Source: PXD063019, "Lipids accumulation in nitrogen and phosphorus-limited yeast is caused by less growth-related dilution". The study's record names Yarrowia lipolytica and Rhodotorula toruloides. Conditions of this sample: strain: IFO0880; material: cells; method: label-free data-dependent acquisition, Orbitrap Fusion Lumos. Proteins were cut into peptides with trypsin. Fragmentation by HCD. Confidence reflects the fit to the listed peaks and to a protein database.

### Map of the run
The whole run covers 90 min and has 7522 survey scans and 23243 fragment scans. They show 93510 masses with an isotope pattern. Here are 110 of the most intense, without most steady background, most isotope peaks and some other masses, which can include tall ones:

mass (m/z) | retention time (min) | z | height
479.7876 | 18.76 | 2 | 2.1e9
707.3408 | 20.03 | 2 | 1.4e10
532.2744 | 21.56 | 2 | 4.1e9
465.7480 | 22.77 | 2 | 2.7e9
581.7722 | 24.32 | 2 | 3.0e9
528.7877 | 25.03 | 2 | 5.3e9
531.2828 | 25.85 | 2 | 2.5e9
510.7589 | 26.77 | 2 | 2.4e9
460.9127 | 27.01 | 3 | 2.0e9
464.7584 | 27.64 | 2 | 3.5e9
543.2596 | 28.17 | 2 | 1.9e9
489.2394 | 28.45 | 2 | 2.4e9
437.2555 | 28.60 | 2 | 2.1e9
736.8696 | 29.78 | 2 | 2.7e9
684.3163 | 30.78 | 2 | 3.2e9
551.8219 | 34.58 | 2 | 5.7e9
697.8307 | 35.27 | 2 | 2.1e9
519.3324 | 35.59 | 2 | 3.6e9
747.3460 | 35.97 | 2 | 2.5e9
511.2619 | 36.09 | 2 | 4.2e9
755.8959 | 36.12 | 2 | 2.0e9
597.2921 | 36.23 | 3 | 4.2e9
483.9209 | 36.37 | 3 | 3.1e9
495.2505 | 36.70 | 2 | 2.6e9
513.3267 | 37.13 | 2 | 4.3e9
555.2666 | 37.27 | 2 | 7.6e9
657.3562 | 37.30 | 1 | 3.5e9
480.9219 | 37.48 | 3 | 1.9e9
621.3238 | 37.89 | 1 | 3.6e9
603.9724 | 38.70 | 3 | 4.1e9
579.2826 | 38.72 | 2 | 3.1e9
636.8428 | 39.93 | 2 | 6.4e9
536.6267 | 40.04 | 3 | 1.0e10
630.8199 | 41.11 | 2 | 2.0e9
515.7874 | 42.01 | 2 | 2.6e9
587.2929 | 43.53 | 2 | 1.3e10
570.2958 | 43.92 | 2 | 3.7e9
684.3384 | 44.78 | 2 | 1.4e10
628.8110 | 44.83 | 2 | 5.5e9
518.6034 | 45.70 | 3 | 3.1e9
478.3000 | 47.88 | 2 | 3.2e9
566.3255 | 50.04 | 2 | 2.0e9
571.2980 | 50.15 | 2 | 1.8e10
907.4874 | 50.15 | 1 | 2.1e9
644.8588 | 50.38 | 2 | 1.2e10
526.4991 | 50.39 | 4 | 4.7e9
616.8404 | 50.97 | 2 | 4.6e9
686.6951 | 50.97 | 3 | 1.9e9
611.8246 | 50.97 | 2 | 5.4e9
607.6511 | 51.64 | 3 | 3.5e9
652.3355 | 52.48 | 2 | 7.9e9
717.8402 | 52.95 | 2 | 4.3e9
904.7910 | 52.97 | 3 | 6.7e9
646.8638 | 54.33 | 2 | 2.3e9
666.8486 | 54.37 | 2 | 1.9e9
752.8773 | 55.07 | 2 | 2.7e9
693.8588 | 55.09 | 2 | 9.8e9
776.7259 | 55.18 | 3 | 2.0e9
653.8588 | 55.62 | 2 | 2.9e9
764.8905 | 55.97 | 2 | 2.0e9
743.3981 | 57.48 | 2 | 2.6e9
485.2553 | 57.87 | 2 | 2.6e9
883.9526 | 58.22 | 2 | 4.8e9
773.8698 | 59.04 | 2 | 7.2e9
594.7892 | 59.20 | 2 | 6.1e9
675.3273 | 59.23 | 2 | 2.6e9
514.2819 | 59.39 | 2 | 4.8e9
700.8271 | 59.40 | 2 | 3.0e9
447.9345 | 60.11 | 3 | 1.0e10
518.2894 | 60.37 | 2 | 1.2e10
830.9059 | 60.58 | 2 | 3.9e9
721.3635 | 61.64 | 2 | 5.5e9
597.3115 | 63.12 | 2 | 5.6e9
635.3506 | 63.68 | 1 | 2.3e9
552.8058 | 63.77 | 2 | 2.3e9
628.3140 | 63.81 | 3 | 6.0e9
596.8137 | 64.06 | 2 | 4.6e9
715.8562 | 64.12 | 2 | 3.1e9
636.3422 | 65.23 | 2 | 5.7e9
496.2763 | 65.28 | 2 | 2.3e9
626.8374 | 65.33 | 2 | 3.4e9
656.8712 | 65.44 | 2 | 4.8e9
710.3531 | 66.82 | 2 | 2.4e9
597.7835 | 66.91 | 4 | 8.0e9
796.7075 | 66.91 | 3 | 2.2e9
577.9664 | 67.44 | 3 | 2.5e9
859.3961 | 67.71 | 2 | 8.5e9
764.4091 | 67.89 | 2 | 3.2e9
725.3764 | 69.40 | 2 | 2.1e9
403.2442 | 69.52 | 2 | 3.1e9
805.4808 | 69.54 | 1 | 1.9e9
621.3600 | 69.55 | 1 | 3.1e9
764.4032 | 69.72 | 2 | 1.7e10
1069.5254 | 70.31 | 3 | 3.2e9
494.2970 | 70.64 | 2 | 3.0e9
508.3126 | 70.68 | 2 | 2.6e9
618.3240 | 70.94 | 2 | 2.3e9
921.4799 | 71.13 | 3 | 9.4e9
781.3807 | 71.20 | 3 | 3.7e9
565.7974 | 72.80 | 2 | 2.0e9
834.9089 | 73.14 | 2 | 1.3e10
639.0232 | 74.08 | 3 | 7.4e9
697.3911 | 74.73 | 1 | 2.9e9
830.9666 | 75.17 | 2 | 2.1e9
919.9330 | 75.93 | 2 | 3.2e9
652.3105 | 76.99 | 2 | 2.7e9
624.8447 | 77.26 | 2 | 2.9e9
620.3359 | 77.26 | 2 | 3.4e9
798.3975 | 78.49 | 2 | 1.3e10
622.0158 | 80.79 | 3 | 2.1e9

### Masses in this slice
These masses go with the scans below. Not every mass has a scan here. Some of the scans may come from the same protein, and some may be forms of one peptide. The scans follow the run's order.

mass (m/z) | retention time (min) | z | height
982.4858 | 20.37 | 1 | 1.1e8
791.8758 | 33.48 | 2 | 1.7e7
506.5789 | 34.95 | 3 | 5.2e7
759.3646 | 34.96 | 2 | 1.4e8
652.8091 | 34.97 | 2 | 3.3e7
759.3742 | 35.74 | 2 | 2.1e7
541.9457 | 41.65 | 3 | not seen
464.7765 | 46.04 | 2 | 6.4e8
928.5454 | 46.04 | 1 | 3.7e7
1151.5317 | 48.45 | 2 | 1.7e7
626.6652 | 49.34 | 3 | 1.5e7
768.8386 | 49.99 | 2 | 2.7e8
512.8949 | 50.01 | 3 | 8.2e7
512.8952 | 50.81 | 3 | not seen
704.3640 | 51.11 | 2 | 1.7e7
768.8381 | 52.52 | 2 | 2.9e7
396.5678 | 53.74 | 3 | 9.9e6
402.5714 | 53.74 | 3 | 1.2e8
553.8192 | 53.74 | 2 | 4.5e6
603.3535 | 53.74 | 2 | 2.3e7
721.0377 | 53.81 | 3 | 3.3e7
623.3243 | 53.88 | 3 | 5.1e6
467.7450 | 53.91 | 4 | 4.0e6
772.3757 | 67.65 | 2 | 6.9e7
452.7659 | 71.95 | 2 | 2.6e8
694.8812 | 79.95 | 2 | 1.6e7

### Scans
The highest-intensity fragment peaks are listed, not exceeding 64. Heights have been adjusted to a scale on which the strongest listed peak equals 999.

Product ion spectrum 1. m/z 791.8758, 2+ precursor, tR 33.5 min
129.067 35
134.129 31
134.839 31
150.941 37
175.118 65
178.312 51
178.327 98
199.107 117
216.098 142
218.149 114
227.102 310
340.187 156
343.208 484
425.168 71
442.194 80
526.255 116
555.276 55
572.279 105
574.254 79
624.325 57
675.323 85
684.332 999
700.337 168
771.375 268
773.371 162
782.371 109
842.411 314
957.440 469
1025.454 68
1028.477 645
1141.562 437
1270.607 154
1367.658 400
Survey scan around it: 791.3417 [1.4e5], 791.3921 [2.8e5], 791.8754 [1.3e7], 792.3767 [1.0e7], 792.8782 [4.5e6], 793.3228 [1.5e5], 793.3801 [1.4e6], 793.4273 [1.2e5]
Fragment assignments: y1 (175.118) | y3 (343.208) | y5 (572.279) | y6 (700.337) | y7 (771.375) | y8 (842.411) | y9 (957.440) | y10 (1028.477) | y11 (1141.562) | y12 (1270.607) | y13 (1367.658) | y13²⁺ (684.332) | b2 (216.098) | b4 (442.194) | b5 (555.276) | y13-H2O²⁺ (675.323) | b4-NH3 (425.168) | int(PE-CO) (199.107) | int(PE) (227.102) | int(PEL) (340.187) | int(PELAD) (526.255)
Sequence: TNPELADAAQNDPAR (prob. 0.99)
From: DNA damage-inducible protein 1 (FGENESH: predicted gene_1.133, A0A0K3C6L5)

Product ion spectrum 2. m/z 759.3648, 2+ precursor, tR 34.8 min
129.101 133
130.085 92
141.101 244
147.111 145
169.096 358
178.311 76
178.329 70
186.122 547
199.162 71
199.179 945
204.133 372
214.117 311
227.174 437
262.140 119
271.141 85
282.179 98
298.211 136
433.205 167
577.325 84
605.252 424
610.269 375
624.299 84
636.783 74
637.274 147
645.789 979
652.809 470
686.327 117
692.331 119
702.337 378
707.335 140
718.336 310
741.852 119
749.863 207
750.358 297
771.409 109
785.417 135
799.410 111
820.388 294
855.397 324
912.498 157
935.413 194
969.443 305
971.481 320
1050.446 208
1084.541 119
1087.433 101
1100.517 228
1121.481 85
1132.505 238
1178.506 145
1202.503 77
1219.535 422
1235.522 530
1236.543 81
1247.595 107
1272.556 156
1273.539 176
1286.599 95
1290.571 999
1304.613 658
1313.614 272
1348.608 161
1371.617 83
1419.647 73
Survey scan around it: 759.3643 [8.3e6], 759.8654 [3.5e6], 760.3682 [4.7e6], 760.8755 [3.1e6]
Fragment assignments: y1 (147.111) | y2 (262.140) | y5 (577.325) | y7 (785.417) | y9 (971.481) | y10 (1100.517) | y11 (1247.595) | y11²⁺ (624.299) | y12 (1304.613) | y12²⁺ (652.809) | y13²⁺ (702.337) | b2 (214.117) | b3 (271.141) | b13 (1371.617) | y1-H2O (129.101) | y1-NH3 (130.085) | y12-H2O (1286.599) | a2 (186.122) | precursor-H2O²⁺ (750.358) | int(VGFE) (433.205)
Sequence: NVGFEGEHATTLDK (prob. 0.99)
From: BY PROTMAP: gi|472588285|gb|EMS25757.1| Globin domain containing protein [Rhodosporidium toruloides NP11] gi|647396072|emb|CDR38094.1| RHTO0S03e03400g1_1 [Rhodosporidium toruloides] (FGENESH: predicted gene_8.174, A0A0K3CHN7)

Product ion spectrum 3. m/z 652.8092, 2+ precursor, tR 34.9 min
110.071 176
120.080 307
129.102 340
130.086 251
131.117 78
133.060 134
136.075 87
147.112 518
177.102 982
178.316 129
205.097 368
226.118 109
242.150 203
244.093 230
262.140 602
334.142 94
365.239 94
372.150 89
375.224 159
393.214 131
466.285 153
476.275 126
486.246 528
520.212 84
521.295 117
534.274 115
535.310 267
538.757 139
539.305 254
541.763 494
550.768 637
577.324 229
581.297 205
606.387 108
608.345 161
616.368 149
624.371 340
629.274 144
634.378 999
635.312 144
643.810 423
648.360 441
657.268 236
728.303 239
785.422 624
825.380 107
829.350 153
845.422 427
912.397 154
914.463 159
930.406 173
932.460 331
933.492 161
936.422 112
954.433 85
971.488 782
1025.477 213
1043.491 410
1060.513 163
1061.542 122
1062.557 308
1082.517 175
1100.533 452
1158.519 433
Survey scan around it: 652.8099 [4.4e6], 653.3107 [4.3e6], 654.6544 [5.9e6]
Against scan 2, this peptide measures about 213.11 Da lighter. The two peak together, so the shorter may have broken off the longer in the ion source. Recurring here: scan 2's y1, y2, y5, y7, y9 and y10. Shifted by that mass: scan 2's b13 to 1158.519 (b11 here).
Fragment assignments: y1 (147.112) | y2 (262.140) | y3 (375.224) | y4 (476.275) | y5 (577.324) | y6 (648.360) | y7 (785.422) | y7²⁺ (393.214) | y8 (914.463) | y9 (971.488) | y9²⁺ (486.246) | y10 (1100.533) | y10²⁺ (550.768) | b2 (205.097) | b3 (334.142) | b5 (520.212) | b6 (657.268) | b7 (728.303) | b8 (829.350) | b9 (930.406) | b10 (1043.491) | b11 (1158.519) | y1-H2O (129.102) | y1-NH3 (130.086) | y10-H2O (1082.517) | y10-H2O²⁺ (541.763) | b9-H2O (912.397) | b10-H2O (1025.477) | a2 (177.102) | a6 (629.274) | precursor-H2O²⁺ (643.810) | Imm-H (110.071) | Imm-F (120.080)
Sequence: GFEGEHATTLDK (prob. 0.99)
From: BY PROTMAP: gi|472588285|gb|EMS25757.1| Globin domain containing protein [Rhodosporidium toruloides NP11] gi|647396072|emb|CDR38094.1| RHTO0S03e03400g1_1 [Rhodosporidium toruloides] (FGENESH: predicted gene_8.174, A0A0K3CHN7)

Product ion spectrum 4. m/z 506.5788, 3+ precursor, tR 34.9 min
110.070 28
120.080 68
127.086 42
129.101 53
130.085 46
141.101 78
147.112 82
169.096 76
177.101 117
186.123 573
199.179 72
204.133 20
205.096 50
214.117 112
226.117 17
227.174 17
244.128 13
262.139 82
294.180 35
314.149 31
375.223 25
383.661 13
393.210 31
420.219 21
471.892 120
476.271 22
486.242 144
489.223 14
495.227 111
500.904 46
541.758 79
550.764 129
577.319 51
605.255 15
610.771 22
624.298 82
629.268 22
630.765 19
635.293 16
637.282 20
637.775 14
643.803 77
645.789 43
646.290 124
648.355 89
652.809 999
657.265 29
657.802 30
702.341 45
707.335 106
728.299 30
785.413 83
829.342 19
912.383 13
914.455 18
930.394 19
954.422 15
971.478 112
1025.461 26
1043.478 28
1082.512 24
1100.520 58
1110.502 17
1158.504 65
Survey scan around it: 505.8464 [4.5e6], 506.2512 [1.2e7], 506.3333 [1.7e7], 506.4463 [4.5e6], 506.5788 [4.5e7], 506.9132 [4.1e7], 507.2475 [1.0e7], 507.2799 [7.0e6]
The same neutral mass as scan 2, in a different charge state and at about the same time. Shared peaks include that scan's y2, y5, y7, y9, y10, y11²⁺, y12²⁺ and y13²⁺.
Fragment assignments: y1 (147.112) | y2 (262.139) | y3 (375.223) | y4 (476.271) | y5 (577.319) | y6 (648.355) | y7 (785.413) | y7²⁺ (393.210) | y8 (914.455) | y9 (971.478) | y9²⁺ (486.242) | y10 (1100.520) | y10²⁺ (550.764) | y11²⁺ (624.298) | y12²⁺ (652.809) | y13²⁺ (702.341) | b2 (214.117) | y1-H2O (129.101) | y1-NH3 (130.085) | y2-H2O (244.128) | y10-H2O (1082.512) | y10-H2O²⁺ (541.758) | y12-H2O²⁺ (643.803) | a2 (186.123) | precursor-NH3³⁺ (500.904) | int(GF-CO) (177.101) | int(GF) (205.096) | Imm-H (110.070) | Imm-F (120.080)
Sequence: NVGFEGEHATTLDK (prob. 0.99)
From: BY PROTMAP: gi|472588285|gb|EMS25757.1| Globin domain containing protein [Rhodosporidium toruloides NP11] gi|647396072|emb|CDR38094.1| RHTO0S03e03400g1_1 [Rhodosporidium toruloides] (FGENESH: predicted gene_8.174, A0A0K3CHN7)

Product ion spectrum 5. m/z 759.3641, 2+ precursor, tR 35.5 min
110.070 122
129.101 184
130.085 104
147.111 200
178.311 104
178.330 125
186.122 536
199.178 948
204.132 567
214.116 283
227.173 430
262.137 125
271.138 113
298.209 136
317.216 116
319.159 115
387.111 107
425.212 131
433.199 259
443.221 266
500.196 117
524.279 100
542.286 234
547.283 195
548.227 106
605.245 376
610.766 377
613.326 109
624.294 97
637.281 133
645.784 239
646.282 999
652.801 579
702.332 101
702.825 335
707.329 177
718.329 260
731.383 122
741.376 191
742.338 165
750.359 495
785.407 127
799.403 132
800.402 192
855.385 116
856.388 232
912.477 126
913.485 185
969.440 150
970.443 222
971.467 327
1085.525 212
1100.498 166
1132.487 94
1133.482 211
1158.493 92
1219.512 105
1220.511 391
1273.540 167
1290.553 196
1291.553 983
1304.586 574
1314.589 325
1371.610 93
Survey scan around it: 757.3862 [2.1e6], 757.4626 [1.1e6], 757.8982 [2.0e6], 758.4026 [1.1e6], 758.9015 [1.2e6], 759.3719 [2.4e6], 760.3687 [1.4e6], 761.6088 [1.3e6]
The same neutral mass as scan 4, at another charge. Recurring here: scan 4's y1, y2, y7, y9, y10, y11²⁺, y12²⁺ and y13²⁺.
Fragment assignments: y1 (147.111) | y2 (262.137) | y7 (785.407) | y9 (971.467) | y10 (1100.498) | y11²⁺ (624.294) | y12 (1304.586) | y12²⁺ (652.801) | y13²⁺ (702.332) | b2 (214.116) | b3 (271.138) | b13 (1371.610) | y1-H2O (129.101) | y1-NH3 (130.085) | a2 (186.122) | precursor-H2O²⁺ (750.359) | Imm-H (110.070)
Sequence: NVGFEGEHATTLDK (prob. 0.99)
From: BY PROTMAP: gi|472588285|gb|EMS25757.1| Globin domain containing protein [Rhodosporidium toruloides NP11] gi|647396072|emb|CDR38094.1| RHTO0S03e03400g1_1 [Rhodosporidium toruloides] (FGENESH: predicted gene_8.174, A0A0K3CHN7)

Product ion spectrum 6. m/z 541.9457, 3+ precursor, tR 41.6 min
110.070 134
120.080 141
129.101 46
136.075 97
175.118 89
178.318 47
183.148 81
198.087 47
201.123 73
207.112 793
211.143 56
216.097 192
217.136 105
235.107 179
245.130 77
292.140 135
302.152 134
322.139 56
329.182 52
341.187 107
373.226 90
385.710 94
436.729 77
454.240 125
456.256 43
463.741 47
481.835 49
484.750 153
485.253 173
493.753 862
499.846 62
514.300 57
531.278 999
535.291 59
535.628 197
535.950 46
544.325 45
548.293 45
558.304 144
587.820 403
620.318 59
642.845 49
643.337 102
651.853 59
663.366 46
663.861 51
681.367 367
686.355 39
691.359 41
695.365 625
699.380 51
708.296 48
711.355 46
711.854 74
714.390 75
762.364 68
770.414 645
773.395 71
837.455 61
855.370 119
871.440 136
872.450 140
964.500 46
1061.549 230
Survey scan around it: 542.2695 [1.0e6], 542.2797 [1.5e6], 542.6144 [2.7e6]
Fragment assignments: y1 (175.118) | y6 (544.325) | y8 (770.414) | y8²⁺ (385.710) | y9²⁺ (454.240) | y10 (964.500) | y11 (1061.549) | y11²⁺ (531.278) | y12²⁺ (587.820) | y13²⁺ (651.853) | y14²⁺ (695.365) | b2 (235.107) | b3 (322.139) | y13-H2O²⁺ (642.845) | y13-NH3²⁺ (643.337) | y14-H2O²⁺ (686.355) | a2 (207.112) | int(LP-CO) (183.148) | int(SQ-H2O) (198.087) | int(LP) (211.143) | int(SQ) (216.097) | int(PGH) (292.140) | int(SQL) (329.182) | Imm-H (110.070) | Imm-F (120.080)
Sequence: SFSQLPGHPEGAGIAR (prob. 0.99)
From: RHTO0S04e02344g1_1 (RHTO0S_04e02344g, A0A061AUU1)

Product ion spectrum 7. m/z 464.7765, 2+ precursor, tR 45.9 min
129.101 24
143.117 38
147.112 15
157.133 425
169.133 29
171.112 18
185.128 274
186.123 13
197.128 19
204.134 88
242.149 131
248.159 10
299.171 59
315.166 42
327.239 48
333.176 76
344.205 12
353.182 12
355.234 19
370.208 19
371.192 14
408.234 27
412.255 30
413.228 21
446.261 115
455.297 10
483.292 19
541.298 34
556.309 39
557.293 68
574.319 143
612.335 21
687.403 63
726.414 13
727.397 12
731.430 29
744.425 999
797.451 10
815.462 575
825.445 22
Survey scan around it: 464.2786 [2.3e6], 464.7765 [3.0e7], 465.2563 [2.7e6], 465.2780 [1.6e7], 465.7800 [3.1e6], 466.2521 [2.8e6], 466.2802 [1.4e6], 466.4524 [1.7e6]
Fragment assignments: y1 (147.112) | y2 (204.134) | y3 (333.176) | y4 (446.261) | y5 (574.319) | y6 (687.403) | y6²⁺ (344.205) | y7 (744.425) | y8 (815.462) | y8²⁺ (408.234) | b2 (185.128) | b3 (242.149) | b4 (355.234) | b5 (483.292) | y1-H2O (129.101) | y2-H2O (186.123) | y3-H2O (315.166) | y5-H2O (556.309) | y5-NH3 (557.293) | y7-H2O (726.414) | y7-NH3 (727.397) | y8-H2O (797.451) | a2 (157.133) | a4 (327.239) | a5 (455.297) | int(GL-CO) (143.117) | int(GL) (171.112) | int(GLQ) (299.171) | int(QLE-H2O) (353.182) | int(AGLQ) (370.208) | int(QLE) (371.192) | int(GLQL) (412.255)
Sequence: LAGLQLEGK (prob. 0.99)
From: BY PROTMAP: gi|472586165|gb|EMS23693.1| transcription factor (Snd1/p100) [Rhodosporidium toruloides NP11] gi|647397749|emb|CDR40985.1| RHTO0S05e10352g1_1 [Rhodosporidium toruloides] (FGENESH: predicted gene_12.290, A0A0K3CKV6)

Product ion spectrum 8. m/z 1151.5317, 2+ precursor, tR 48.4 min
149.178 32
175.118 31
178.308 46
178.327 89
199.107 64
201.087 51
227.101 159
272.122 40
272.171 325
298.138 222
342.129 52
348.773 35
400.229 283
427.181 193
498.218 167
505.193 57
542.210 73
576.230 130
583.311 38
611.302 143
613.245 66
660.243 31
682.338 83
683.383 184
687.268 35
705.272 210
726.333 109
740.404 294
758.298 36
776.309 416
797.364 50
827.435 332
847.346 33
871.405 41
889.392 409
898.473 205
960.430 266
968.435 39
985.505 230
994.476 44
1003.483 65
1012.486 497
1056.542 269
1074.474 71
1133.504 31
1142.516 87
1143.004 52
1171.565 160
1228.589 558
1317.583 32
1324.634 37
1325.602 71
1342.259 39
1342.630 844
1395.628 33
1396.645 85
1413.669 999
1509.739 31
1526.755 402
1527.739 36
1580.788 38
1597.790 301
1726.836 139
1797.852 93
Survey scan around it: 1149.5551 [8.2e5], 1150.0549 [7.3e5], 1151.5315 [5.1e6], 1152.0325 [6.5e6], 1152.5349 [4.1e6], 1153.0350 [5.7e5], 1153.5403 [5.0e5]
Fragment assignments: y1 (175.118) | y2 (272.171) | y3 (400.229) | y6 (683.383) | y7 (740.404) | y8 (827.435) | y9 (898.473) | y10 (985.505) | y11 (1056.542) | y12 (1171.565) | y13 (1228.589) | y14 (1342.630) | y15 (1413.669) | y16 (1526.755) | y17 (1597.790) | y18 (1726.836) | y21²⁺ (1012.486) | b4 (505.193) | b5 (576.230) | b6 (705.272) | b7 (776.309) | b8 (889.392) | b9 (960.430) | b10 (1074.474) | y14-H2O (1324.634) | y14-NH3 (1325.602) | y15-NH3 (1396.645) | y16-NH3 (1509.739) | y21-H2O²⁺ (1003.483) | b6-H2O (687.268) | b7-H2O (758.298) | precursor-H2O²⁺ (1142.516) | int(PE-CO) (199.107) | int(EA) (201.087) | int(PE) (227.101) | int(AEA) (272.122) | int(PEA) (298.138) | int(DPE) (342.129) | int(PEAE) (427.181) | int(PEAEA) (498.218) | int(PEAEAL) (611.302)
Sequence: YDPEAEALANGDASASGPSVQPR (prob. 0.99)
From: BY PROTMAP: gi|472586165|gb|EMS23693.1| transcription factor (Snd1/p100) [Rhodosporidium toruloides NP11] gi|647397749|emb|CDR40985.1| RHTO0S05e10352g1_1 [Rhodosporidium toruloides] (FGENESH: predicted gene_12.290, A0A0K3CKV6)

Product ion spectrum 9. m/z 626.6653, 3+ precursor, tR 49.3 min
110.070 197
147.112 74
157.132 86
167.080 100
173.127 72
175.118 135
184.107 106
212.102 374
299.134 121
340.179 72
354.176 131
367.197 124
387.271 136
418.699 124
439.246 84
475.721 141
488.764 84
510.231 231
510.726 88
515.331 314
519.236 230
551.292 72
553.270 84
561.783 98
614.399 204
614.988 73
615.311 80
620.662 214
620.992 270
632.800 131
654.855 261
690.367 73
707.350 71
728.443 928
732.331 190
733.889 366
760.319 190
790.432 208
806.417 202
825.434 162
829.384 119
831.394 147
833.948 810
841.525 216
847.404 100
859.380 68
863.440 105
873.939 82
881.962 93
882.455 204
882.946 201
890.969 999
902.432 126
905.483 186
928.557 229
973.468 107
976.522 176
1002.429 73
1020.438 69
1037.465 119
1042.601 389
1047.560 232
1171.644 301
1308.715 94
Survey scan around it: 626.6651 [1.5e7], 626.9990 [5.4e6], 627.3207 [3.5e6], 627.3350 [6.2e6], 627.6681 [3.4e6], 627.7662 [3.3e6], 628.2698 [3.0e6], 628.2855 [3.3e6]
Fragment assignments: y1 (175.118) | y3 (387.271) | y4 (515.331) | y5 (614.399) | y6 (728.443) | y7 (841.525) | y8 (928.557) | y9 (1042.601) | y10 (1171.644) | y11²⁺ (654.855) | y12²⁺ (690.367) | y13²⁺ (733.889) | y14²⁺ (790.432) | y15²⁺ (833.948) | y16²⁺ (890.969) | b2 (212.102) | b3 (299.134) | b7 (707.350) | b7²⁺ (354.176) | b8²⁺ (418.699) | b9²⁺ (475.721) | b10 (1037.465) | b10²⁺ (519.236) | b12²⁺ (632.800) | y15-NH3²⁺ (825.434) | y16-H2O²⁺ (881.962) | y16-NH3²⁺ (882.455) | b10-NH3 (1020.438) | b10-H2O²⁺ (510.231) | b10-NH3²⁺ (510.726) | a2 (184.107) | precursor-H2O³⁺ (620.662) | precursor-NH3³⁺ (620.992) | Imm-H (110.070)
Sequence: PNSLSAHENSINVQLVR (prob. 0.99)
From: BY PROTMAP: gi|472586165|gb|EMS23693.1| transcription factor (Snd1/p100) [Rhodosporidium toruloides NP11] gi|647397749|emb|CDR40985.1| RHTO0S05e10352g1_1 [Rhodosporidium toruloides] (FGENESH: predicted gene_12.290, A0A0K3CKV6)

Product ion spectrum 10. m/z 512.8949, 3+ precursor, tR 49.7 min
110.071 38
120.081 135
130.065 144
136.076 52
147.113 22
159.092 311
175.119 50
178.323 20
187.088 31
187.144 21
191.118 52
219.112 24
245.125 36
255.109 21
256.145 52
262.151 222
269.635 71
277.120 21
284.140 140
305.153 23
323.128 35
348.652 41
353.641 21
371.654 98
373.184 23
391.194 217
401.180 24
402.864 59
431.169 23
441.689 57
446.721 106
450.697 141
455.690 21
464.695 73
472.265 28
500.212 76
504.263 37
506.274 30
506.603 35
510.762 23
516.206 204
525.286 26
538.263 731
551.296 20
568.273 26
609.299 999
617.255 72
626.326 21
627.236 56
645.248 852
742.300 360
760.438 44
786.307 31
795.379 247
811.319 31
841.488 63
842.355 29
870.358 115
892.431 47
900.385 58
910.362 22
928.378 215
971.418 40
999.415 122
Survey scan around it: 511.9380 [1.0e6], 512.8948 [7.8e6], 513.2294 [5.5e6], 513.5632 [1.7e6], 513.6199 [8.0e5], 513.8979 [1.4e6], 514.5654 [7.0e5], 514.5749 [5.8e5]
Fragment assignments: y1 (175.119) | y2 (262.151) | y3 (391.194) | y4 (538.263) | y4²⁺ (269.635) | y5 (609.299) | y5²⁺ (305.153) | y6 (795.379) | y7 (892.431) | y7²⁺ (446.721) | b3 (401.180) | b4 (516.206) | b5 (645.248) | b5²⁺ (323.128) | b6 (742.300) | b6²⁺ (371.654) | b7 (928.378) | b7²⁺ (464.695) | b8 (999.415) | b8²⁺ (500.212) | y2-NH3 (245.125) | b2-NH3 (255.109) | b5-H2O (627.236) | b7-H2O (910.362) | b7-H2O²⁺ (455.690) | a3 (373.184) | a5 (617.255) | a7 (900.385) | a8 (971.418) | int(AF-CO) (191.118) | int(AF) (219.112) | int(PW-CO) (256.145) | int(FE) (277.120) | int(PW) (284.140) | Imm-F (120.081) | Imm-W (159.092)
Sequence: DREDEPWAFESR (prob. 0.99)
From: BY PROTMAP: gi|472586165|gb|EMS23693.1| transcription factor (Snd1/p100) [Rhodosporidium toruloides NP11] gi|647397749|emb|CDR40985.1| RHTO0S05e10352g1_1 [Rhodosporidium toruloides] (FGENESH: predicted gene_12.290, A0A0K3CKV6)

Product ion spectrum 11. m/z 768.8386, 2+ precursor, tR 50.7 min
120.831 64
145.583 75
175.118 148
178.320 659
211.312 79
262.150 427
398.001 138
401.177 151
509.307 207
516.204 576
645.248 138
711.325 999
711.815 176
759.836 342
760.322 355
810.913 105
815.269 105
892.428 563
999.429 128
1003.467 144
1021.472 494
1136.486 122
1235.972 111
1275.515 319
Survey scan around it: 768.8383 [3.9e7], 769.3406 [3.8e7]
Same neutral mass as scan 10, in a different charge state. Shared peaks include scan 10's b3, b4, b5, b8, y1, y2 and y7.
Fragment assignments: y1 (175.118) | y2 (262.150) | y7 (892.428) | y8 (1021.472) | y9 (1136.486) | y11²⁺ (711.325) | b3 (401.177) | b4 (516.204) | b5 (645.248) | b8 (999.429) | b10 (1275.515) | y8-H2O (1003.467) | precursor-H2O²⁺ (759.836) | precursor-NH3²⁺ (760.322)
Sequence: DREDEPWAFESR (prob. 0.99)
From: BY PROTMAP: gi|472586165|gb|EMS23693.1| transcription factor (Snd1/p100) [Rhodosporidium toruloides NP11] gi|647397749|emb|CDR40985.1| RHTO0S05e10352g1_1 [Rhodosporidium toruloides] (FGENESH: predicted gene_12.290, A0A0K3CKV6)

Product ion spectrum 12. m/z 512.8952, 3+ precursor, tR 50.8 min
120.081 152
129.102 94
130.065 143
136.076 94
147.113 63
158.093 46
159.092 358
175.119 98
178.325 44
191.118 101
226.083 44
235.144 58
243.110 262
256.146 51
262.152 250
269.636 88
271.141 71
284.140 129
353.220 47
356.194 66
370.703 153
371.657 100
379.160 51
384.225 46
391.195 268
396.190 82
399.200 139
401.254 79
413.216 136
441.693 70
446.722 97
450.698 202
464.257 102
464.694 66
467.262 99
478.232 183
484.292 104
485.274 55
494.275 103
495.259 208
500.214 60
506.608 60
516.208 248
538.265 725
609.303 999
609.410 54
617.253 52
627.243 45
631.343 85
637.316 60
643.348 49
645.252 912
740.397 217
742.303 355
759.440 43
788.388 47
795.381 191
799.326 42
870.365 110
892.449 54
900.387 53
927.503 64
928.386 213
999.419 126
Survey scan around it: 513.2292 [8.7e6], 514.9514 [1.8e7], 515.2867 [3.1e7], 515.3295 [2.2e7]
The same precursor as scan 10. Recurring here: that scan's y1, y2, y3, y4, y4²⁺, y5, y6 and y7²⁺.
Fragment assignments: y1 (175.119) | y2 (262.152) | y3 (391.195) | y4 (538.265) | y4²⁺ (269.636) | y5 (609.303) | y6 (795.381) | y7²⁺ (446.722) | b4 (516.208) | b5 (645.252) | b6 (742.303) | b6²⁺ (371.657) | b7 (928.386) | b7²⁺ (464.694) | b8 (999.419) | b8²⁺ (500.214) | y1-NH3 (158.093) | b5-H2O (627.243) | a5 (617.253) | a7 (900.387) | int(PW-CO) (256.146) | int(PW) (284.140) | Imm-F (120.081) | Imm-W (159.092)
Sequence: DREDEPWAFESR (prob. 0.99)
From: BY PROTMAP: gi|472586165|gb|EMS23693.1| transcription factor (Snd1/p100) [Rhodosporidium toruloides NP11] gi|647397749|emb|CDR40985.1| RHTO0S05e10352g1_1 [Rhodosporidium toruloides] (FGENESH: predicted gene_12.290, A0A0K3CKV6)

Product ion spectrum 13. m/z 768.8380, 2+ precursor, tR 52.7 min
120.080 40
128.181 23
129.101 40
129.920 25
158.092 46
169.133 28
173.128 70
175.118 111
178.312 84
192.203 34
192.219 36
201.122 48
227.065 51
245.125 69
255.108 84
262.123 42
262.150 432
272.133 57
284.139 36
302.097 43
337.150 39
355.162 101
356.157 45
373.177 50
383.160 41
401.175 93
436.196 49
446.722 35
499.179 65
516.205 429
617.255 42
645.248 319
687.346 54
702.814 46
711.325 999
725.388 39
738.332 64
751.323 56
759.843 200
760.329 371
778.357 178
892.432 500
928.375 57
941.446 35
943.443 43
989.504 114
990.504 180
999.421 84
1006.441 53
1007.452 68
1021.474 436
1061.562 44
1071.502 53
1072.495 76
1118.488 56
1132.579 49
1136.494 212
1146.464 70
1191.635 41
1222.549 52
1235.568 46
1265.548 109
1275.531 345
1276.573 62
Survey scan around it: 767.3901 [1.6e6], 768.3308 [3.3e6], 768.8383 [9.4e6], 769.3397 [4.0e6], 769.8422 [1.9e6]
The same precursor as scan 11, but 2 min later. Recurring here: scan 11's b8, b10, y1, y2, y7, y8, y9 and y11²⁺.
Fragment assignments: y1 (175.118) | y2 (262.150) | y7 (892.432) | y7²⁺ (446.722) | y8 (1021.474) | y9 (1136.494) | y10 (1265.548) | y11²⁺ (711.325) | b2 (272.133) | b3 (401.175) | b4 (516.205) | b5 (645.248) | b7 (928.375) | b8 (999.421) | b9 (1146.464) | b10 (1275.531) | y1-NH3 (158.092) | y2-NH3 (245.125) | y6-NH3 (778.357) | y9-H2O (1118.488) | y11-NH3²⁺ (702.814) | b2-NH3 (255.108) | b3-H2O (383.160) | b4-NH3 (499.179) | a3 (373.177) | a5 (617.255) | precursor-H2O²⁺ (759.843) | precursor-NH3²⁺ (760.329) | int(PW) (284.139) | Imm-F (120.080)
Sequence: DREDEPWAFESR (prob. 0.99)
From: BY PROTMAP: gi|472586165|gb|EMS23693.1| transcription factor (Snd1/p100) [Rhodosporidium toruloides NP11] gi|647397749|emb|CDR40985.1| RHTO0S05e10352g1_1 [Rhodosporidium toruloides] (FGENESH: predicted gene_12.290, A0A0K3CKV6)

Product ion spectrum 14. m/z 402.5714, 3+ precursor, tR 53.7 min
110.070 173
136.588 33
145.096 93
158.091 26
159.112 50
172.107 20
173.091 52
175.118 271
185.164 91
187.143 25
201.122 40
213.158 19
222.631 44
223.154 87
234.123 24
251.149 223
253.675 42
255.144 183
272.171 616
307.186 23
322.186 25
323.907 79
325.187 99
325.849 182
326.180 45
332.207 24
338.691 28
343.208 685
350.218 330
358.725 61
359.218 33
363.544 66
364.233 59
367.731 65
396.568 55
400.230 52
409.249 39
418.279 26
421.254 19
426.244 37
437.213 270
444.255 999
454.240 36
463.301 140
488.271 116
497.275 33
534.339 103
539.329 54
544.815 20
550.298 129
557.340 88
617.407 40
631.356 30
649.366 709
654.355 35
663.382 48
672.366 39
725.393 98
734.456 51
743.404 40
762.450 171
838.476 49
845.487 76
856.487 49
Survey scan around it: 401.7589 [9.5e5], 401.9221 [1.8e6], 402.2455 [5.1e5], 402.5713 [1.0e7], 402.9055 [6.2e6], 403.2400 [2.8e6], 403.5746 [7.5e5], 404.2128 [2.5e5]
Fragment assignments: y1 (175.118) | y2 (272.171) | y2²⁺ (136.588) | y3 (343.208) | y3²⁺ (172.107) | y4 (444.255) | y4²⁺ (222.631) | y5 (557.340) | y6 (672.366) | y7 (743.404) | y8 (856.487) | y9²⁺ (497.275) | b2 (213.158) | b3 (350.218) | b4 (463.301) | b5 (534.339) | b6 (649.366) | b6²⁺ (325.187) | b7 (762.450) | y1-NH3 (158.091) | y2-NH3 (255.144) | y3-NH3 (326.180) | y4-H2O (426.244) | y5-H2O (539.329) | y6-H2O (654.355) | y7-H2O (725.393) | y8-H2O (838.476) | y9-H2O²⁺ (488.271) | y10-H2O²⁺ (544.815) | b3-H2O (332.207) | b6-H2O (631.356) | b8-H2O (845.487) | a2 (185.164) | a7 (734.456) | precursor-H2O³⁺ (396.568) | int(TA-CO) (145.096) | int(TA) (173.091) | int(LH-CO) (223.154) | int(LH) (251.149) | int(HLA) (322.186) | int(LHL) (364.233) | int(HLAD) (437.213) | Imm-H (110.070)
Sequence: VLHLADLTAPR (prob. 0.99)
From: BY PROTMAP: gi|472586165|gb|EMS23693.1| transcription factor (Snd1/p100) [Rhodosporidium toruloides NP11] gi|647397749|emb|CDR40985.1| RHTO0S05e10352g1_1 [Rhodosporidium toruloides] (FGENESH: predicted gene_12.290, A0A0K3CKV6)

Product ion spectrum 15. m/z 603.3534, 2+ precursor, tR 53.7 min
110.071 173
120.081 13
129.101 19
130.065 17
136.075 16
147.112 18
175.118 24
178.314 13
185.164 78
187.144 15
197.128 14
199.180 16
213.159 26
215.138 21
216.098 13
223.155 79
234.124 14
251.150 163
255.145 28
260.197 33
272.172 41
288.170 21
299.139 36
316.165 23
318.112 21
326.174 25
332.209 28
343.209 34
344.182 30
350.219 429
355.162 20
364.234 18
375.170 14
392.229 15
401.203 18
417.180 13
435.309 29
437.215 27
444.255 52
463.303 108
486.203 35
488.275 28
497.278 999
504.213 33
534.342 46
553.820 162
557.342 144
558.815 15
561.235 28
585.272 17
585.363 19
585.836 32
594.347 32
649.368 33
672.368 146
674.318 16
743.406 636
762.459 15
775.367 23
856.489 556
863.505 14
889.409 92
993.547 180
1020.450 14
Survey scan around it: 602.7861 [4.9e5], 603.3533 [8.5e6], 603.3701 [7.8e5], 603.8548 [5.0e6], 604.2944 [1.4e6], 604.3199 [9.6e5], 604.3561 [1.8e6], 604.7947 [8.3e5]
The same neutral mass as scan 14, in a different charge state and at about the same time. Recurring here: that scan's y2, y3, y4, y5, y6, y7, y8 and y9²⁺.
Fragment assignments: y1 (175.118) | y2 (272.172) | y3 (343.209) | y4 (444.255) | y5 (557.342) | y6 (672.368) | y7 (743.406) | y8 (856.489) | y9 (993.547) | y9²⁺ (497.278) | y10²⁺ (553.820) | b2 (213.159) | b3 (350.219) | b4 (463.303) | b5 (534.342) | b6 (649.368) | b8 (863.505) | y2-NH3 (255.145) | y9-H2O²⁺ (488.275) | b3-H2O (332.209) | a2 (185.164) | a4 (435.309) | precursor-H2O²⁺ (594.347) | int(LT-CO) (187.144) | int(LT-H2O) (197.128) | int(LT) (215.138) | int(LH-CO) (223.155) | int(LH) (251.150) | int(LHL) (364.234) | int(ADLT) (401.203) | int(HLAD) (437.215) | Imm-H (110.071)
Sequence: VLHLADLTAPR (prob. 0.99)
From: BY PROTMAP: gi|472586165|gb|EMS23693.1| transcription factor (Snd1/p100) [Rhodosporidium toruloides NP11] gi|647397749|emb|CDR40985.1| RHTO0S05e10352g1_1 [Rhodosporidium toruloides] (FGENESH: predicted gene_12.290, A0A0K3CKV6)

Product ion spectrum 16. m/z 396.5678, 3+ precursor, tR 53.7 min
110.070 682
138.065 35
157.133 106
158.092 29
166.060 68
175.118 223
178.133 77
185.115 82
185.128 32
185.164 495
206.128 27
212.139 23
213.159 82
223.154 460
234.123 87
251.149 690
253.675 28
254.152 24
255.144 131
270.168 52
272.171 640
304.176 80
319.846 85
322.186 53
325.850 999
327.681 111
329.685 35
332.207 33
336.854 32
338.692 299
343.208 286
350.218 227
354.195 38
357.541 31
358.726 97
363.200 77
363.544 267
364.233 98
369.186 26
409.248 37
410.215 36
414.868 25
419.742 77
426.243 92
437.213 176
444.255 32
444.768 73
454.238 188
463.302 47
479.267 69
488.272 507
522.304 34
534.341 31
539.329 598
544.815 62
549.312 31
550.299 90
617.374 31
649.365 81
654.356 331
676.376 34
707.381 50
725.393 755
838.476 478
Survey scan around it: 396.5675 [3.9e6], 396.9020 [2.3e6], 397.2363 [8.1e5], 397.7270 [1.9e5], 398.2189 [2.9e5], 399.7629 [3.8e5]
Against scan 15, the neutral mass is about 18.01 Da lighter. The peaks in common include scan 15's b2, b3, b4, b5, b6, y1, y2 and y3. Shifted by that mass: scan 15's y4 to 426.243, y5 to 539.329, y6 to 654.356, y7 to 725.393, y8 to 838.476.
Fragment assignments: y1 (175.118) | y2 (272.171) | y3 (343.208) | y4 (426.243) | y5 (539.329) | y5²⁺ (270.168) | y6 (654.356) | y6²⁺ (327.681) | y7 (725.393) | y7²⁺ (363.200) | y8 (838.476) | y8²⁺ (419.742) | y9²⁺ (488.272) | y9³⁺ (325.850) | y10²⁺ (544.815) | y10³⁺ (363.544) | b2 (213.159) | b3 (350.218) | b4 (463.302) | b5 (534.341) | b6 (649.365) | y1-NH3 (158.092) | y2-NH3 (255.144) | y5-NH3 (522.304) | y7-H2O (707.381) | y7-H2O²⁺ (354.195) | y9-H2O²⁺ (479.267) | b3-H2O (332.207) | a2 (185.164) | int(LA-CO) (157.133) | int(LA) (185.128) | int(LH-CO) (223.154) | int(LH) (251.149) | int(HLA) (322.186) | int(LHL) (364.233) | int(HLAD) (437.213) | Imm-H (110.070)
Sequence: VLHLADLT[Dehydrated]APR (prob. 0.85)
From: BY PROTMAP: gi|472586165|gb|EMS23693.1| transcription factor (Snd1/p100) [Rhodosporidium toruloides NP11] gi|647397749|emb|CDR40985.1| RHTO0S05e10352g1_1 [Rhodosporidium toruloides] (FGENESH: predicted gene_12.290, A0A0K3CKV6)

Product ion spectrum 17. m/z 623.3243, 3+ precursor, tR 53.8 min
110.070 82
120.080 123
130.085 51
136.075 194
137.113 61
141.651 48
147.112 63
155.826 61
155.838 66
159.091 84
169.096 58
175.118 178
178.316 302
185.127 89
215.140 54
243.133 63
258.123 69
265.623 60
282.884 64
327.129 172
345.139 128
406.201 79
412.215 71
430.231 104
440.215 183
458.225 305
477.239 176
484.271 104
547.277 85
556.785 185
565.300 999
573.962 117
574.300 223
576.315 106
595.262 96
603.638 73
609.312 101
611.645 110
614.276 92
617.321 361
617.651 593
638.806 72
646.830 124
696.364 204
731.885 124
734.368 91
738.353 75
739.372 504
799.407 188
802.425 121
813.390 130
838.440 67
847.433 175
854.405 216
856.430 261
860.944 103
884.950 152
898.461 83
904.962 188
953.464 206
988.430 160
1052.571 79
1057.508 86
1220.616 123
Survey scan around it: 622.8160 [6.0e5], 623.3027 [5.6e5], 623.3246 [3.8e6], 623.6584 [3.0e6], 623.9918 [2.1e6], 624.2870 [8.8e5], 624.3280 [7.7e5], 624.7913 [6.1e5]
Fragment assignments: y1 (175.118) | y4 (406.201) | y5 (477.239) | y6 (576.315) | y7 (739.372) | y8 (854.405) | y9 (953.464) | y12 (1220.616) | y16²⁺ (856.430) | b10²⁺ (565.300) | b11²⁺ (646.830) | b12²⁺ (696.364) | b13²⁺ (731.885) | b16²⁺ (847.433) | b7-NH3 (799.407) | b8-NH3 (898.461) | b10-NH3²⁺ (556.785) | precursor-H2O³⁺ (617.321) | precursor-NH3³⁺ (617.651) | int(PA) (169.096) | Imm-F (120.080) | Imm-Y (136.075)
Sequence: RMGRFPAVVDYVASGSR (prob. 0.99)
From: BY PROTMAP: gi|472586165|gb|EMS23693.1| transcription factor (Snd1/p100) [Rhodosporidium toruloides NP11] gi|647397749|emb|CDR40985.1| RHTO0S05e10352g1_1 [Rhodosporidium toruloides] (FGENESH: predicted gene_12.290, A0A0K3CKV6)

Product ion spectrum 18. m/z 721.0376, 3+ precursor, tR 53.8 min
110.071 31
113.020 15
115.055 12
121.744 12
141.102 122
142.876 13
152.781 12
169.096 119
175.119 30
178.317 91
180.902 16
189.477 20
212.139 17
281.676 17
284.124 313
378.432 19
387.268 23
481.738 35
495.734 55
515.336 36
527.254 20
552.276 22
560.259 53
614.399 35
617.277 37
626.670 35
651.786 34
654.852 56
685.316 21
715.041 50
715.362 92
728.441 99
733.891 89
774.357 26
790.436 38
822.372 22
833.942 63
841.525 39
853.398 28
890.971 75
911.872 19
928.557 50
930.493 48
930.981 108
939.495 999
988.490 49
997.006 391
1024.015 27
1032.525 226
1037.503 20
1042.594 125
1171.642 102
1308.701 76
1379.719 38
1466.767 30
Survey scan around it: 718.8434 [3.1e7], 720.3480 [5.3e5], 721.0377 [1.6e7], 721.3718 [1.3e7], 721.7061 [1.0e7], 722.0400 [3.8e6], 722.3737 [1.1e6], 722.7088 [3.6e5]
Against scan 9, the neutral mass is about 283.12 Da heavier. Recurring here: scan 9's y8, y9, y10, y11²⁺, y13²⁺, y14²⁺, y15²⁺ and y16²⁺. Moved by the same mass, divided by the ion's charge: that scan's b7²⁺ to 495.734 (b10²⁺ here), b8²⁺ to 560.259 (b11²⁺ here), b9²⁺ to 617.277 (b12²⁺ here), b12²⁺ to 774.357 (b15²⁺ here).
Fragment assignments: y1 (175.119) | y3 (387.268) | y4 (515.336) | y5 (614.399) | y6 (728.441) | y7 (841.525) | y8 (928.557) | y9 (1042.594) | y10 (1171.642) | y11 (1308.701) | y11²⁺ (654.852) | y12 (1379.719) | y13 (1466.767) | y13²⁺ (733.891) | y14²⁺ (790.436) | y15²⁺ (833.942) | y16²⁺ (890.971) | y17²⁺ (939.495) | y17³⁺ (626.670) | y18²⁺ (997.006) | y19²⁺ (1032.525) | b2 (169.096) | b3 (284.124) | b9 (853.398) | b10²⁺ (495.734) | b11²⁺ (560.259) | b12²⁺ (617.277) | b15²⁺ (774.357) | y17-H2O²⁺ (930.493) | y17-NH3²⁺ (930.981) | y18-NH3²⁺ (988.490) | y19-NH3²⁺ (1024.015) | b13-H2O²⁺ (651.786) | a2 (141.102) | precursor-H2O³⁺ (715.041) | precursor-NH3³⁺ (715.362) | Imm-H (110.071)
Sequence: PADPNSLSAHENSINVQLVR (prob. 0.99)
From: BY PROTMAP: gi|472586165|gb|EMS23693.1| transcription factor (Snd1/p100) [Rhodosporidium toruloides NP11] gi|647397749|emb|CDR40985.1| RHTO0S05e10352g1_1 [Rhodosporidium toruloides] (FGENESH: predicted gene_12.290, A0A0K3CKV6)

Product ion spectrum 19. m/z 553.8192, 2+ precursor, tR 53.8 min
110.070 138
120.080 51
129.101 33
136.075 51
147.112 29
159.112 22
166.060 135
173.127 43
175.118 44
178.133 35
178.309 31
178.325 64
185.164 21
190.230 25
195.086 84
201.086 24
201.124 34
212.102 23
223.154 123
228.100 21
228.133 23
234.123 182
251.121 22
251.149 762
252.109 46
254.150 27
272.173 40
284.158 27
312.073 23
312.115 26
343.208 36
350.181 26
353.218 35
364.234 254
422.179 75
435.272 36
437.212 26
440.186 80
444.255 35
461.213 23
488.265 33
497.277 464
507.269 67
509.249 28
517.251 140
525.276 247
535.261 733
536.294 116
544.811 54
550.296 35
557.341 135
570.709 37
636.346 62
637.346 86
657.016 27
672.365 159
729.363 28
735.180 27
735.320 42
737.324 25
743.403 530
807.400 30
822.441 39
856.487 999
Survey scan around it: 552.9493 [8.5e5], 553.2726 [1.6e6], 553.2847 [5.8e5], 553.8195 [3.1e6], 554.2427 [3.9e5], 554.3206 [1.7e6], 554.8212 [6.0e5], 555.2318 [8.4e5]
Compared with scan 15, this peptide measures about 99.07 Da lighter. The two peak together, so the shorter may have broken off the longer in the ion source. Shared peaks include that scan's y2, y3, y4, y5, y6, y7, y8 and y9²⁺. Shifted by that mass: scan 15's b3 to 251.149 (b2 here), b4 to 364.234 (b3 here), b5 to 435.272 (b4 here), b6 to 550.296 (b5 here).
Fragment assignments: y1 (175.118) | y2 (272.173) | y3 (343.208) | y4 (444.255) | y5 (557.341) | y6 (672.365) | y7 (743.403) | y8 (856.487) | y9²⁺ (497.277) | b2 (251.149) | b3 (364.234) | b4 (435.272) | b5 (550.296) | a2 (223.154) | precursor-H2O²⁺ (544.811) | int(HLAD) (437.212) | Imm-H (110.070)
Sequence: LHLADLTAPR (prob. 0.99)
From: BY PROTMAP: gi|472586165|gb|EMS23693.1| transcription factor (Snd1/p100) [Rhodosporidium toruloides NP11] gi|647397749|emb|CDR40985.1| RHTO0S05e10352g1_1 [Rhodosporidium toruloides] (FGENESH: predicted gene_12.290, A0A0K3CKV6)

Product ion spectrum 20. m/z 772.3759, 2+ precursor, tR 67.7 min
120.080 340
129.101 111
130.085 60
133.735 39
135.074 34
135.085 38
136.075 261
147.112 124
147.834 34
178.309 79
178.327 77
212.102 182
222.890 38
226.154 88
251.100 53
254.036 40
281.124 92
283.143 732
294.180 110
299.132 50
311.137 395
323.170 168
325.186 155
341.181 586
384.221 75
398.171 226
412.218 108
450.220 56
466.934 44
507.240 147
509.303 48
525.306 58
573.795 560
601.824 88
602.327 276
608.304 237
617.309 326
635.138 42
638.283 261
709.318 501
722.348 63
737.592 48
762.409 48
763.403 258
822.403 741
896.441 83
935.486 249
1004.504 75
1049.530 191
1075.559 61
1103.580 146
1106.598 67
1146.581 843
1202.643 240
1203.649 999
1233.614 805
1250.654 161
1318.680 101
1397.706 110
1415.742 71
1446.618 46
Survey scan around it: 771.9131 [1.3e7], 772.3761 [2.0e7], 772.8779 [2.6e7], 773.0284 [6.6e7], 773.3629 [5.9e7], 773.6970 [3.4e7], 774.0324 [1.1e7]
Fragment assignments: y1 (147.112) | y4 (450.220) | y5 (507.240) | y6 (638.283) | y7 (709.318) | y8 (822.403) | y9 (935.486) | y10 (1049.530) | y11 (1146.581) | y11²⁺ (573.795) | y12 (1233.614) | y12²⁺ (617.309) | b2 (311.137) | b3 (398.171) | b6 (722.348) | y1-H2O (129.101) | y1-NH3 (130.085) | y12-H2O²⁺ (608.304) | a2 (283.143) | int(PN) (212.102) | int(YS) (251.100) | int(SPN-H2O) (281.124) | int(SPN) (299.132) | int(PNI) (325.186) | int(SPNI) (412.218) | Imm-F (120.080) | Imm-Y (136.075)
Sequence: FYSPNILAMGSSEK (prob. 0.99)
From: Mitochondrial transcription factor 1 (Rt10032_c03g1370, A0A511KAE8)

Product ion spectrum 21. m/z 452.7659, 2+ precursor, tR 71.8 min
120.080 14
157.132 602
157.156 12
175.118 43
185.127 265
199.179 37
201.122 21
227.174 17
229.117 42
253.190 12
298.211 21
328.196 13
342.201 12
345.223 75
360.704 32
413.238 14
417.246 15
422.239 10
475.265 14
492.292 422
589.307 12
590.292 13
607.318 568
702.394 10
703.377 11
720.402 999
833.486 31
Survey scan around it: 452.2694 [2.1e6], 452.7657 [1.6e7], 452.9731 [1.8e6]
Fragment assignments: y1 (175.118) | y6 (720.402) | y6²⁺ (360.704) | y7 (833.486) | y7²⁺ (417.246) | b2 (185.127) | y6-H2O (702.394) | y6-NH3 (703.377) | a2 (157.132) | int(LS) (201.122) | Imm-F (120.080)
Sequence: ALSFLPTR (prob. 0.35) or AIDVIFAR (prob. 0.05)
From: Uncharacterized protein (Rt10032_c13g5044, A0A511KKX8), if the peptide is right

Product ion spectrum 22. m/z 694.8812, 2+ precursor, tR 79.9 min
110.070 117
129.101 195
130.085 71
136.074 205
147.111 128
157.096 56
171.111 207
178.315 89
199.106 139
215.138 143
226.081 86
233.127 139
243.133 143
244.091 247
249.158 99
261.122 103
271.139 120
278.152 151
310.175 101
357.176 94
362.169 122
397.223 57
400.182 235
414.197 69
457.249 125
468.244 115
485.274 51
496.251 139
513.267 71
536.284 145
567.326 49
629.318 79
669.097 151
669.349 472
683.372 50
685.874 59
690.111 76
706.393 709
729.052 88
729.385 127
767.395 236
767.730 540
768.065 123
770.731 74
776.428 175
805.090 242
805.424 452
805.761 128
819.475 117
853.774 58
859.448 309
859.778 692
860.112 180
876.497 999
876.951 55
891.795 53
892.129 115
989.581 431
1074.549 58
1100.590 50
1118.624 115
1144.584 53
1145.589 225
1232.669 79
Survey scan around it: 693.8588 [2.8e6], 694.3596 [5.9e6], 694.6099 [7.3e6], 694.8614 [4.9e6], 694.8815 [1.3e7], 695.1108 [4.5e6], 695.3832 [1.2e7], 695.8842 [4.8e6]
Fragment assignments: y1 (147.111) | y2 (310.175) | y3 (496.251) | y5 (706.393) | y6 (819.475) | y7 (876.497) | y8 (989.581) | y9 (1118.624) | y10 (1232.669) | b2 (157.096) | b3 (271.139) | b4 (400.182) | b5 (513.267) | b7 (683.372) | y1-NH3 (130.085) | a2 (129.101) | a5 (485.274) | precursor-H2O²⁺ (685.874) | int(NEI) (357.176) | int(PLW) (397.223) | int(NEIG) (414.197) | Imm-Y (136.074)
Sequence: GVNEIGIPLWYK (prob. 0.99)
From: peptidylprolyl isomerase (Rt10032_c14g5339, A0A511KLS9)

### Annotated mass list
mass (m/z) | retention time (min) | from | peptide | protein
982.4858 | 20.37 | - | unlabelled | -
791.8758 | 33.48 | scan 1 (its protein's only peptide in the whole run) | TNPELADAAQNDPAR | DNA damage-inducible protein 1 (A0A0K3C6L5) (rests on one peptide)
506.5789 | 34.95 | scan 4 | NVGFEGEHATTLDK | BY PROTMAP: gi|472588285|gb|EMS25757.1| Globin domain containing protein [Rhodosporidium toruloides NP11] gi|647396072|emb|CDR38094.1| RHTO0S03e03400g1_1 [Rhodosporidium toruloides] (A0A0K3CHN7)
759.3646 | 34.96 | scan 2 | NVGFEGEHATTLDK | BY PROTMAP: gi|472588285|gb|EMS25757.1| Globin domain containing protein [Rhodosporidium toruloides NP11] gi|647396072|emb|CDR38094.1| RHTO0S03e03400g1_1 [Rhodosporidium toruloides] (A0A0K3CHN7)
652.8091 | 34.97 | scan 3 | GFEGEHATTLDK | BY PROTMAP: gi|472588285|gb|EMS25757.1| Globin domain containing protein [Rhodosporidium toruloides NP11] gi|647396072|emb|CDR38094.1| RHTO0S03e03400g1_1 [Rhodosporidium toruloides] (A0A0K3CHN7)
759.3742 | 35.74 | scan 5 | NVGFEGEHATTLDK | BY PROTMAP: gi|472588285|gb|EMS25757.1| Globin domain containing protein [Rhodosporidium toruloides NP11] gi|647396072|emb|CDR38094.1| RHTO0S03e03400g1_1 [Rhodosporidium toruloides] (A0A0K3CHN7)
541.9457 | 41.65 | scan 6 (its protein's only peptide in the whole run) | SFSQLPGHPEGAGIAR | RHTO0S04e02344g1_1 (A0A061AUU1) (rests on one peptide)
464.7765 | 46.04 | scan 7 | LAGLQLEGK | BY PROTMAP: gi|472586165|gb|EMS23693.1| transcription factor (Snd1/p100) [Rhodosporidium toruloides NP11] gi|647397749|emb|CDR40985.1| RHTO0S05e10352g1_1 [Rhodosporidium toruloides] (A0A0K3CKV6)
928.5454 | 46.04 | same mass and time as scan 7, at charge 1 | LAGLQLEGK | BY PROTMAP: gi|472586165|gb|EMS23693.1| transcription factor (Snd1/p100) [Rhodosporidium toruloides NP11] gi|647397749|emb|CDR40985.1| RHTO0S05e10352g1_1 [Rhodosporidium toruloides] (A0A0K3CKV6)
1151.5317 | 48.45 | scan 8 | YDPEAEALANGDASASGPSVQPR | BY PROTMAP: gi|472586165|gb|EMS23693.1| transcription factor (Snd1/p100) [Rhodosporidium toruloides NP11] gi|647397749|emb|CDR40985.1| RHTO0S05e10352g1_1 [Rhodosporidium toruloides] (A0A0K3CKV6)
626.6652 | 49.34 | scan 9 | PNSLSAHENSINVQLVR | BY PROTMAP: gi|472586165|gb|EMS23693.1| transcription factor (Snd1/p100) [Rhodosporidium toruloides NP11] gi|647397749|emb|CDR40985.1| RHTO0S05e10352g1_1 [Rhodosporidium toruloides] (A0A0K3CKV6)
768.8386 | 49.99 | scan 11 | DREDEPWAFESR | BY PROTMAP: gi|472586165|gb|EMS23693.1| transcription factor (Snd1/p100) [Rhodosporidium toruloides NP11] gi|647397749|emb|CDR40985.1| RHTO0S05e10352g1_1 [Rhodosporidium toruloides] (A0A0K3CKV6)
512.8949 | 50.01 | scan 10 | DREDEPWAFESR | BY PROTMAP: gi|472586165|gb|EMS23693.1| transcription factor (Snd1/p100) [Rhodosporidium toruloides NP11] gi|647397749|emb|CDR40985.1| RHTO0S05e10352g1_1 [Rhodosporidium toruloides] (A0A0K3CKV6)
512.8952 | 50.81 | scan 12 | DREDEPWAFESR | BY PROTMAP: gi|472586165|gb|EMS23693.1| transcription factor (Snd1/p100) [Rhodosporidium toruloides NP11] gi|647397749|emb|CDR40985.1| RHTO0S05e10352g1_1 [Rhodosporidium toruloides] (A0A0K3CKV6)
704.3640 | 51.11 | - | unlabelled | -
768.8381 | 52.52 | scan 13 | DREDEPWAFESR | BY PROTMAP: gi|472586165|gb|EMS23693.1| transcription factor (Snd1/p100) [Rhodosporidium toruloides NP11] gi|647397749|emb|CDR40985.1| RHTO0S05e10352g1_1 [Rhodosporidium toruloides] (A0A0K3CKV6)
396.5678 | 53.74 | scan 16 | VLHLADLT[Dehydrated]APR | BY PROTMAP: gi|472586165|gb|EMS23693.1| transcription factor (Snd1/p100) [Rhodosporidium toruloides NP11] gi|647397749|emb|CDR40985.1| RHTO0S05e10352g1_1 [Rhodosporidium toruloides] (A0A0K3CKV6)
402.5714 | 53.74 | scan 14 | VLHLADLTAPR | BY PROTMAP: gi|472586165|gb|EMS23693.1| transcription factor (Snd1/p100) [Rhodosporidium toruloides NP11] gi|647397749|emb|CDR40985.1| RHTO0S05e10352g1_1 [Rhodosporidium toruloides] (A0A0K3CKV6)
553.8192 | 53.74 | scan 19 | LHLADLTAPR | BY PROTMAP: gi|472586165|gb|EMS23693.1| transcription factor (Snd1/p100) [Rhodosporidium toruloides NP11] gi|647397749|emb|CDR40985.1| RHTO0S05e10352g1_1 [Rhodosporidium toruloides] (A0A0K3CKV6)
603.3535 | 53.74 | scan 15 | VLHLADLTAPR | BY PROTMAP: gi|472586165|gb|EMS23693.1| transcription factor (Snd1/p100) [Rhodosporidium toruloides NP11] gi|647397749|emb|CDR40985.1| RHTO0S05e10352g1_1 [Rhodosporidium toruloides] (A0A0K3CKV6)
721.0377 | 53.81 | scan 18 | PADPNSLSAHENSINVQLVR | BY PROTMAP: gi|472586165|gb|EMS23693.1| transcription factor (Snd1/p100) [Rhodosporidium toruloides NP11] gi|647397749|emb|CDR40985.1| RHTO0S05e10352g1_1 [Rhodosporidium toruloides] (A0A0K3CKV6)
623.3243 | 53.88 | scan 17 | RMGRFPAVVDYVASGSR | BY PROTMAP: gi|472586165|gb|EMS23693.1| transcription factor (Snd1/p100) [Rhodosporidium toruloides NP11] gi|647397749|emb|CDR40985.1| RHTO0S05e10352g1_1 [Rhodosporidium toruloides] (A0A0K3CKV6)
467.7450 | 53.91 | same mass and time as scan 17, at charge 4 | RMGRFPAVVDYVASGSR | BY PROTMAP: gi|472586165|gb|EMS23693.1| transcription factor (Snd1/p100) [Rhodosporidium toruloides NP11] gi|647397749|emb|CDR40985.1| RHTO0S05e10352g1_1 [Rhodosporidium toruloides] (A0A0K3CKV6)
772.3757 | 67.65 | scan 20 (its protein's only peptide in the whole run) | FYSPNILAMGSSEK | Mitochondrial transcription factor 1 (A0A511KAE8) (rests on one peptide)
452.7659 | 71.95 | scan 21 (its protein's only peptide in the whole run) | ALSFLPTR (only a guess) | Uncharacterized protein (A0A511KKX8), if the peptide is right (rests on one peptide)
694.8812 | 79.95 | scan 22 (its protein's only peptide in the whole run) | GVNEIGIPLWYK | peptidylprolyl isomerase (A0A511KLS9) (rests on one peptide)

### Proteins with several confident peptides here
- Scans 2, 3, 4 and 5: 2 peptides of BY PROTMAP: gi|472588285|gb|EMS25757.1| Globin domain containing protein [Rhodosporidium toruloides NP11] gi|647396072|emb|CDR38094.1| RHTO0S03e03400g1_1 [Rhodosporidium toruloides] (FGENESH: predicted gene_8.174, A0A0K3CHN7). These scans cover residues 78-91 of its 227 residues.
- Scans 7, 8, 9, 10, 11, 12, 13, 14, 15, 16, 17, 18 and 19: 8 peptides of BY PROTMAP: gi|472586165|gb|EMS23693.1| transcription factor (Snd1/p100) [Rhodosporidium toruloides NP11] gi|647397749|emb|CDR40985.1| RHTO0S05e10352g1_1 [Rhodosporidium toruloides] (FGENESH: predicted gene_12.290, A0A0K3CKV6). These scans cover residues 40-50, 55-66, 420-428, 543-559, 674-696 and 870-889 of its 935 residues.